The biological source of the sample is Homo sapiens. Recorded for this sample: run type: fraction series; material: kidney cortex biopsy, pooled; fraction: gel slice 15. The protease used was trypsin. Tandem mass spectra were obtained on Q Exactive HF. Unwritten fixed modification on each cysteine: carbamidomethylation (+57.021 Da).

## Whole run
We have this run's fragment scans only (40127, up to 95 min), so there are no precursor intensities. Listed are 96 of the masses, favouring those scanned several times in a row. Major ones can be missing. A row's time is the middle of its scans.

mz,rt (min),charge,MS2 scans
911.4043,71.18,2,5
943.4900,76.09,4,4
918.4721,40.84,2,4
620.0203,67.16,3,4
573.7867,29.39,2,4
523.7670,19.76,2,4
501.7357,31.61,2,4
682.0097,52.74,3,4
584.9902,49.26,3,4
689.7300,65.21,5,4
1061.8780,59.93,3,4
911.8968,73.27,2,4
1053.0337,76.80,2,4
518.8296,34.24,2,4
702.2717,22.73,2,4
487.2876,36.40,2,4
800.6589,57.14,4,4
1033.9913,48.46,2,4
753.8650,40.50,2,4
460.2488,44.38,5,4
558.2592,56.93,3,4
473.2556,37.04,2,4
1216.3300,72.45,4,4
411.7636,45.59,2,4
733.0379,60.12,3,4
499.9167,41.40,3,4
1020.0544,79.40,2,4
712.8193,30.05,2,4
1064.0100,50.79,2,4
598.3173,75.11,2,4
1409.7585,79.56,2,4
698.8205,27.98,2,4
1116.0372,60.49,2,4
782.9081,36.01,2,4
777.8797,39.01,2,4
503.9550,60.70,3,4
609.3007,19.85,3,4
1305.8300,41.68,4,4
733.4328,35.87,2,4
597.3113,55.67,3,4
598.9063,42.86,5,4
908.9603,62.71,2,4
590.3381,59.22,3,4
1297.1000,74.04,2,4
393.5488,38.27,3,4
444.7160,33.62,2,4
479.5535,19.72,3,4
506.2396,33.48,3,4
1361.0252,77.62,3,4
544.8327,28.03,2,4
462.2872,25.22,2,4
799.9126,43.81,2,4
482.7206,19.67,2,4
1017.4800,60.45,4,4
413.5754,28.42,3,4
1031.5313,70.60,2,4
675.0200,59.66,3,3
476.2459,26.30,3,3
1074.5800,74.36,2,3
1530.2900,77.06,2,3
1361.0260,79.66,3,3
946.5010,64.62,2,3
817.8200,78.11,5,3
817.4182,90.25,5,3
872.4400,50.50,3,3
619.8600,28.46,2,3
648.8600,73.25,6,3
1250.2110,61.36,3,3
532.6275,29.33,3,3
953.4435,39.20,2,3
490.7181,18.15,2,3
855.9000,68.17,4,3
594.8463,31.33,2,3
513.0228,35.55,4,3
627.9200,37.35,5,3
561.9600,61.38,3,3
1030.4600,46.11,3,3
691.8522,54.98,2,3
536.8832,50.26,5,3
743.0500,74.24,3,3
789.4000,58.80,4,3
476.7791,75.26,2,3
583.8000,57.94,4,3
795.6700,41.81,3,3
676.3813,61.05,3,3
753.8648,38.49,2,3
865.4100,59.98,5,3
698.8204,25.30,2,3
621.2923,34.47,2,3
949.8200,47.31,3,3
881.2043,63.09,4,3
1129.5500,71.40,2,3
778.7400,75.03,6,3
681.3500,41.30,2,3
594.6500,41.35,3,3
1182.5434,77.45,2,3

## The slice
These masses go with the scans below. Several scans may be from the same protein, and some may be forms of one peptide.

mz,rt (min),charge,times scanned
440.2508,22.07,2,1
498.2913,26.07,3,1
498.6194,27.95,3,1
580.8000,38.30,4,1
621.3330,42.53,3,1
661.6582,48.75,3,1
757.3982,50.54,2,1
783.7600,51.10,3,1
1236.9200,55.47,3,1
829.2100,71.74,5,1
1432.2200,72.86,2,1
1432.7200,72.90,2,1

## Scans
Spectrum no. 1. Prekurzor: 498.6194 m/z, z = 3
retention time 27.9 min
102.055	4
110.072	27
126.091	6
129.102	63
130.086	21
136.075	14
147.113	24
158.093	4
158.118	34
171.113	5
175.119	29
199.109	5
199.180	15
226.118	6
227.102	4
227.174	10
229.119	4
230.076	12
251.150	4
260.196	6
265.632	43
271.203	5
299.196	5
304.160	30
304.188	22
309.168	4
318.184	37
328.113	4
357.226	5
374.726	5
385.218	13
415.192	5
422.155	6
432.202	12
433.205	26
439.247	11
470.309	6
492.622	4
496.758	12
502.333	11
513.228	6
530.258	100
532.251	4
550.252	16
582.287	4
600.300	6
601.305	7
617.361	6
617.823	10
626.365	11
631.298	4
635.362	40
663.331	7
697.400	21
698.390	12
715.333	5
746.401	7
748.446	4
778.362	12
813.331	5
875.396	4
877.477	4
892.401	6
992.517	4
Peak labels: 102.055 [imm(E)], 110.072 [imm(H)], 129.102 [y(1)-H2O], 130.086 [y(1)-NH3], 147.113 [y(1)], 260.196 [y(2)], 318.184 [b(5)²⁺], 357.226 [a(3)], 374.726 [b(6)²⁺], 385.218 [b(3)], 439.247 [b(7)²⁺], 492.622 [parent-H2O³⁺], 496.758 [b(8)²⁺], 502.333 [y(4)], 617.361 [y(5)], 617.823 [b(10)²⁺], 635.362 [b(5)], 746.401 [y(6)], 748.446 [b(6)], 992.517 [b(8)]
Best candidate: VREIHLEN(+0.98)NKLK
Conf.: confident
Protein: Asporin (ASPN, Q9BXN1)

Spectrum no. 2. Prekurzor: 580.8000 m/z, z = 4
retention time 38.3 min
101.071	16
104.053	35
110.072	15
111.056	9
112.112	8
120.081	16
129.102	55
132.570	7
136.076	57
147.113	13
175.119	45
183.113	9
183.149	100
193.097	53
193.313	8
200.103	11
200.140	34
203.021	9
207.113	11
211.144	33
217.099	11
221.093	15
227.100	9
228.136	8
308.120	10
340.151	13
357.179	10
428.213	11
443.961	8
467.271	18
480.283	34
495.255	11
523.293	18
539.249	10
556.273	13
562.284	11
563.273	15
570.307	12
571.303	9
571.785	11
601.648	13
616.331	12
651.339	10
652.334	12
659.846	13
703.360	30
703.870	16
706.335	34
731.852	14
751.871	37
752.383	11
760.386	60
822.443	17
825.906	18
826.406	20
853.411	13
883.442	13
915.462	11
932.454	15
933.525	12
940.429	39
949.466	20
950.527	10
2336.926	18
Peak labels: 101.071 [a(1)], 104.053 [imm(M)], 110.072 [imm(H)], 136.076 [imm(Y)], 175.119 [y(1)], 340.151 [b(3)-NH3], 357.179 [b(3)], 428.213 [b(4)], 523.293 [y(4)], 539.249 [b(5)-NH3], 556.273 [b(5)], 616.331 [y(11)²⁺], 651.339 [b(6)-H2O], 652.334 [b(6)-NH3], 659.846 [y(12)²⁺], 703.360 [y(13)²⁺], 751.871 [y(14)-NH3²⁺], 760.386 [y(14)²⁺], 822.443 [y(7)], 825.906 [y(15)²⁺], 826.406 [y(15)²⁺ 13C], 933.525 [y(8)-NH3], 950.527 [y(8)]
Best candidate: QDLAQLMNSSGSHKDLAGKYR as its M+1 isotope
Conf.: confident
Protein: COP9 signalosome complex subunit 4 (COPS4, Q9BT78)

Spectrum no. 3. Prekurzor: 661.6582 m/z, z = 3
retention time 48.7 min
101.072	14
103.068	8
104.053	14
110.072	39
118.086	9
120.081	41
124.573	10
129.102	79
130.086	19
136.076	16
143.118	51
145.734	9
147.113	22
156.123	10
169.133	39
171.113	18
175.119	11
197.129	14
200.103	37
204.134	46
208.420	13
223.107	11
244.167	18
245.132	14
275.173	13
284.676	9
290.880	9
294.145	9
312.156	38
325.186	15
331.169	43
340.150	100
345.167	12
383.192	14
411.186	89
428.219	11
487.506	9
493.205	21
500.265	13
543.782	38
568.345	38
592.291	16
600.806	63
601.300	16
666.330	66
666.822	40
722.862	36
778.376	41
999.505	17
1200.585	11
Peak labels: 101.072 [imm(Q)], 104.053 [imm(M)], 110.072 [imm(H)], 129.102 [y(1)-H2O], 130.086 [y(1)-NH3], 147.113 [y(1)], 200.103 [internal AQ], 204.134 [y(2)], 245.132 [internal LM], 275.173 [y(3)], 312.156 [a(3)], 340.150 [b(3)], 383.192 [a(4)], 411.186 [b(4)], 500.265 [y(10)²⁺], 543.782 [y(11)²⁺], 592.291 [y(12)-NH3²⁺], 600.806 [y(12)²⁺], 666.330 [y(13)²⁺], 722.862 [y(14)²⁺], 778.376 [y(15)-NH3²⁺], 999.505 [y(10)], 1200.585 [y(12)]
Best candidate: (-17.03)-QDLAQLMNSSGSHKDLAGK
Conf.: confident
Protein: COP9 signalosome complex subunit 4 (COPS4, Q9BT78)

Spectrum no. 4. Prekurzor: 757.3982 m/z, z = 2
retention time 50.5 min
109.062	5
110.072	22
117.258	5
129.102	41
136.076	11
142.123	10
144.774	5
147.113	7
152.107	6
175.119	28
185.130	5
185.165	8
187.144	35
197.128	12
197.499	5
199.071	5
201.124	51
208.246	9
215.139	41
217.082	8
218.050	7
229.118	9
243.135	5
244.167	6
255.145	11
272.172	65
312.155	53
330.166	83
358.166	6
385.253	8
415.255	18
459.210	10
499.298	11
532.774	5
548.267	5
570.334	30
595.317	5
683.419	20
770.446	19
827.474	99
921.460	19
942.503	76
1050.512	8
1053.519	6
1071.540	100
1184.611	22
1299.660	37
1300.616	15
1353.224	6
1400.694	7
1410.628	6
Peak labels: 175.119 [y(1)], 187.144 [a(2)], 197.128 [b(2)-H2O], 199.071 [internal TD-H2O], 201.124 [internal SL], 215.139 [b(2)], 217.082 [internal TD], 229.118 [internal DI], 243.135 [internal IE], 255.145 [y(2)-NH3], 272.172 [y(2)], 312.155 [b(3)-H2O], 330.166 [b(3)], 385.253 [y(3)], 459.210 [internal TDIE], 499.298 [y(4)], 570.334 [y(5)], 683.419 [y(6)], 770.446 [y(7)], 827.474 [y(8)], 942.503 [y(9)], 1053.519 [y(10)-H2O], 1071.540 [y(10)], 1184.611 [y(11)], 1299.660 [y(12)], 1400.694 [y(13)]
Best candidate: ITDIEN(+0.98)GSLANIPR
Conf.: confident
Protein: Asporin (ASPN, Q9BXN1)

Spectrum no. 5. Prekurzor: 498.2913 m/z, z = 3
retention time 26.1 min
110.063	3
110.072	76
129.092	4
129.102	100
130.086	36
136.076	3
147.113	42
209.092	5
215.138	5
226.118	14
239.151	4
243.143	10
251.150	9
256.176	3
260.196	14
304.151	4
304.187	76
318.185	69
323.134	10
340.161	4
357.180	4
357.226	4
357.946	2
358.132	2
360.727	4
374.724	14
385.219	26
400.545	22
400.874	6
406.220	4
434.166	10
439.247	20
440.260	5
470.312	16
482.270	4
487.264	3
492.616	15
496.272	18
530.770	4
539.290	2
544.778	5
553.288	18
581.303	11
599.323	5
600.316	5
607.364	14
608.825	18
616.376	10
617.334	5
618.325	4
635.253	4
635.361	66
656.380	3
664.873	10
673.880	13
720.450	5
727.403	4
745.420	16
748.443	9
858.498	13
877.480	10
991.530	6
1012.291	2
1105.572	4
Compared with scan 1, this peptide measures about 0.98 Da lighter. The peaks in common include that scan's b(3), b(5), b(5)²⁺, b(6), b(6)²⁺, b(7)²⁺, y(1) and y(2). Shifted by that mass, divided by the ion's charge: that scan's b(8) to 991.530, b(8)²⁺ to 496.272, b(10)²⁺ to 617.334, y(5) to 616.376, y(6) to 745.420.
Peak labels: 110.072 [imm(H)], 129.102 [y(1)-H2O], 130.086 [y(1)-NH3], 147.113 [y(1)], 239.151 [b(2)-NH3], 243.143 [internal NK], 251.150 [internal IH], 256.176 [b(2)], 260.196 [y(2)], 318.185 [b(5)²⁺], 357.226 [a(3)], 358.132 [internal ENN], 374.724 [b(6)²⁺], 385.219 [b(3)], 439.247 [b(7)²⁺], 487.264 [b(8)-H2O²⁺], 492.616 [parent-NH3³⁺], 496.272 [b(8)²⁺], 544.778 [b(9)-NH3²⁺], 553.288 [b(9)²⁺], 607.364 [a(5)], 608.825 [b(10)-NH3²⁺], 616.376 [y(5)], 617.334 [b(10)²⁺], 635.361 [b(5)], 664.873 [b(11)-H2O²⁺], 673.880 [b(11)²⁺], 720.450 [a(6)], 727.403 [y(6)-H2O], 745.420 [y(6)], 748.443 [b(6)], 858.498 [y(7)], 877.480 [b(7)], 991.530 [b(8)], 1105.572 [b(9)]
Best candidate: VREIHLENNKLK
Conf.: confident
Protein: Asporin (ASPN, Q9BXN1)

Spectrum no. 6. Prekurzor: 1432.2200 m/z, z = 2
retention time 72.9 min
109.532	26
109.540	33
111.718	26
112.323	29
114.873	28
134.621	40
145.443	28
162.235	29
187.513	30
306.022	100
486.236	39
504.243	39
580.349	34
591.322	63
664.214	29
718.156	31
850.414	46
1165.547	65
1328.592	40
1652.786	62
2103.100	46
Peak labels: 504.243 [b(5)-H2O], 591.322 [y(5)], 850.414 [y(7)], 1165.547 [y(9)], 1328.592 [y(10)]
Best candidate: SLYSAISLFNNPVKYWEMQPATFR as its M+1 isotope
Conf.: tentative
Could also be: SLYSAISLFN(+0.98)NPVKYWEMQPATFR [doubtful]
Protein: Asporin (ASPN, Q9BXN1), if the peptide is right

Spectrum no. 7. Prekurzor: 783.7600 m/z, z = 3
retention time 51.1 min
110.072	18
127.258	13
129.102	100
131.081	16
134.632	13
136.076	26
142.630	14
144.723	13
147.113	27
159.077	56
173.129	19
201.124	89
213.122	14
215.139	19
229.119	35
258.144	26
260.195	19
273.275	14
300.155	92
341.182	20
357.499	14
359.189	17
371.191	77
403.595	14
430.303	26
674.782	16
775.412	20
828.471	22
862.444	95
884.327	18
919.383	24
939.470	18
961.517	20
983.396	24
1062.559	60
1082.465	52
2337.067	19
Peak labels: 129.102 [y(1)-H2O], 131.081 [a(2)], 147.113 [y(1)], 159.077 [b(2)], 258.144 [b(3)], 260.195 [y(2)], 341.182 [b(4)-H2O], 359.189 [b(4)], 430.303 [y(4)], 775.412 [y(7)], 828.471 [b(8)], 862.444 [y(8)], 961.517 [y(9)], 1062.559 [y(10)]
Best candidate: SAVTIDKLQGSSVTVSTEDGLLK as its M+1 isotope
Conf.: fairly confident
Protein: Protein FAM185A (FAM185A, Q8N0U4)

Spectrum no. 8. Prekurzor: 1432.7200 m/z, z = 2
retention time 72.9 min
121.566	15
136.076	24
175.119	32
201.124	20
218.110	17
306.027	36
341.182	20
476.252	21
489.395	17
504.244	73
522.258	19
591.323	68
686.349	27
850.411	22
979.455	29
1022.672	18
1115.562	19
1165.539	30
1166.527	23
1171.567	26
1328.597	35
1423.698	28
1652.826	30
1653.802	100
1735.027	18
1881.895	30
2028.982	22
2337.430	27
Peak labels: 136.076 [imm(Y)], 175.119 [y(1)], 201.124 [b(2)], 476.252 [y(4)-H2O], 504.244 [b(5)-H2O], 522.258 [b(5)], 591.323 [y(5)], 850.411 [y(7)], 979.455 [y(8)], 1165.539 [y(9)], 1171.567 [y(19)²⁺], 1328.597 [y(10)], 1423.698 [parent-NH3²⁺], 1652.826 [y(13)], 1881.895 [y(15)], 2028.982 [y(16)]
Best candidate: SLYSAISLFN(+0.98)NPVKYWEMQPATFR as its M+1 isotope
Conf.: tentative
Could also be: SLYSAISLFNN(+0.98)PVKYWEMQPATFR as its M+1 isotope [doubtful]; SLYSAISLFNNPVKYWEMQPATFR as its M+2 isotope [doubtful]
Protein: Asporin (ASPN, Q9BXN1)

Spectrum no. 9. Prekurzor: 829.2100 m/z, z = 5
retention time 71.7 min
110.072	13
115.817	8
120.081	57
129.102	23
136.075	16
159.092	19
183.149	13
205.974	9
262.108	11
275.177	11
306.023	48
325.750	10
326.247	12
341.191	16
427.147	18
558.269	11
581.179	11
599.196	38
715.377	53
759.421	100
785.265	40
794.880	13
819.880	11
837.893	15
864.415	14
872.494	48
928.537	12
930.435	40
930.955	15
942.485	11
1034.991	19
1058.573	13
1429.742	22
Peak labels: 110.072 [imm(H)], 120.081 [imm(F)], 558.269 [b(10)²⁺], 715.377 [y(13)²⁺], 837.893 [b(15)²⁺], 864.415 [b(16)-H2O²⁺], 928.537 [y(8)], 930.435 [b(17)²⁺], 1429.742 [y(13)]
Best candidate: DTFKGMNALHVLEMSANPLDNN(+0.98)GIEPGAFEGVTVFHIR
Conf.: doubtful
Could also be: DTFKGMNALHVLEMSANPLDNNGIEPGAFEGVTVFHIR as its M+1 isotope [doubtful]; DTFKGMNALHVLEMSANPLDN(+0.98)NGIEPGAFEGVTVFHIR [doubtful]
Protein: Asporin (ASPN, Q9BXN1), if the peptide is right

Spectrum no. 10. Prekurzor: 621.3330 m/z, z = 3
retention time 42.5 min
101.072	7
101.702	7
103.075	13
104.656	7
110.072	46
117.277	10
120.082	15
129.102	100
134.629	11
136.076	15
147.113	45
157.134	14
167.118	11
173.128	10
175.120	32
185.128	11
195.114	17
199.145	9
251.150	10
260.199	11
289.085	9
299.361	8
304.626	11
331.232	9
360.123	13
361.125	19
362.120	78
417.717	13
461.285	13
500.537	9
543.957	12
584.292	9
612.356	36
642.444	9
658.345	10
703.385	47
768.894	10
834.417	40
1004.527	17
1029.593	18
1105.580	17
Peak labels: 101.072 [imm(Q)], 175.120 [y(1)], 417.717 [y(7)²⁺], 461.285 [y(4)], 658.345 [b(6)], 703.385 [y(6)], 1004.527 [y(9)], 1105.580 [y(10)]
Best candidate: KDDVVTVTGLMNQASKR
Conf.: fairly confident
Protein: Protein FAM185A (FAM185A, Q8N0U4)

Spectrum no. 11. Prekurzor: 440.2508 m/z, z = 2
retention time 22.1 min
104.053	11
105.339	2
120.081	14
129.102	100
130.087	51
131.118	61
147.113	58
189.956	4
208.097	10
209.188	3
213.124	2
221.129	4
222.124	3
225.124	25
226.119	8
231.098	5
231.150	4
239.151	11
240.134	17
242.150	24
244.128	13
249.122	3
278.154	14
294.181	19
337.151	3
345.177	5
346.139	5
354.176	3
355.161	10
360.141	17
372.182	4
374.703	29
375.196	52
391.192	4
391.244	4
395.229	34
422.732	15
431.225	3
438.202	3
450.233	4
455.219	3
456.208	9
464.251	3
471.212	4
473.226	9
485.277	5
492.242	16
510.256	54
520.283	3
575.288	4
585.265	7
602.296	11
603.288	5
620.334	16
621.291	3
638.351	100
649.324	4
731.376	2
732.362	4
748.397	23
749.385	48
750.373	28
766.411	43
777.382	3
Peak labels: 120.081 [imm(F)], 129.102 [y(1)-H2O], 130.087 [y(1)-NH3], 147.113 [y(1)], 221.129 [internal TF-CO], 225.124 [b(2)-NH3], 242.150 [b(2)], 244.128 [internal KD], 249.122 [internal TF], 294.181 [y(2)], 345.177 [internal KDT], 374.703 [y(6)-H2O²⁺], 375.196 [y(6)-NH3²⁺], 395.229 [y(3)], 485.277 [b(4)], 492.242 [y(4)-H2O], 510.256 [y(4)], 620.334 [y(5)-H2O], 638.351 [y(5)], 748.397 [y(6)-H2O], 749.385 [y(6)-NH3], 766.411 [y(6)]
Best candidate: IQKDTFK
Conf.: confident
Protein: Asporin (ASPN, Q9BXN1)

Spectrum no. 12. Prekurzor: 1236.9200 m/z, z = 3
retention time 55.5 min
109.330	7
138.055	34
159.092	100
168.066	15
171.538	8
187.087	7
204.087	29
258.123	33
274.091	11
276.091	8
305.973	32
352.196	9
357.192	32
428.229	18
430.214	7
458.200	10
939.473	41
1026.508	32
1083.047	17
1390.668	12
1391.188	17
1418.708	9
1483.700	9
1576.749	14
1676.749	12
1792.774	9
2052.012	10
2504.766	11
Peak labels: 159.092 [imm(W)], 258.123 [internal AW], 352.196 [internal THL], 357.192 [b(3)], 428.229 [b(4)], 458.200 [internal AWAE], 939.473 [y(9)], 1026.508 [y(19)²⁺], 1083.047 [y(20)²⁺], 1483.700 [y(27)²⁺], 1576.749 [y(29)²⁺], 1676.749 [y(31)²⁺], 2052.012 [y(19)]
Best candidate: VAWAEADEN(+0.98)EEEAVILAQEEEGVEKPAETHLSGK
Conf.: tentative
Protein: DDRGK domain-containing protein 1 (DDRGK1, Q96HY6), if the peptide is right

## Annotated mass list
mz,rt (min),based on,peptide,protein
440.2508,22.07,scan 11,IQKDTFK,ASPN
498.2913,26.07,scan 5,VREIHLENNKLK,ASPN
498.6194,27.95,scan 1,VREIHLEN(+0.98)NKLK,ASPN
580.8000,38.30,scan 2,QDLAQLMNSSGSHKDLAGKYR as its M+1 isotope,COPS4
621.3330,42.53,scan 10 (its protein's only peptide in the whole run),KDDVVTVTGLMNQASKR,FAM185A (rests on one peptide)
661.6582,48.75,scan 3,(-17.03)-QDLAQLMNSSGSHKDLAGK,COPS4
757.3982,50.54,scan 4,ITDIEN(+0.98)GSLANIPR,ASPN
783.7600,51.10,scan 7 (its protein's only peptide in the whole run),SAVTIDKLQGSSVTVSTEDGLLK as its M+1 isotope,FAM185A (rests on one peptide)
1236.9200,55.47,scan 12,VAWAEADEN(+0.98)EEEAVILAQEEEGVEKPAETHLSGK (uncertain),"DDRGK1, if the peptide is right"
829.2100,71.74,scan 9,DTFKGMNALHVLEMSANPLDNN(+0.98)GIEPGAFEGVTVFHIR (only a guess),"ASPN, if the peptide is right"
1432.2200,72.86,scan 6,SLYSAISLFNNPVKYWEMQPATFR as its M+1 isotope (uncertain),"ASPN, if the peptide is right"
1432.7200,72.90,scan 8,SLYSAISLFN(+0.98)NPVKYWEMQPATFR as its M+1 isotope (uncertain),ASPN

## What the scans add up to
- Scans 1, 4, 5, 8 and 11: 4 peptides of Asporin (ASPN, Q9BXN1). These scans cover residues 186-192, 277-302 and 342-365 of its 380 residues. Scans 6 and 9 may belong here too.
- Scans 2 and 3: 2 peptides of COP9 signalosome complex subunit 4 (COPS4, Q9BT78). These scans cover residues 7-27 of its 406 residues.
- Scans 7 and 10: 2 peptides of Protein FAM185A (FAM185A, Q8N0U4). These scans cover residues 218-240 and 348-364 of its 392 residues.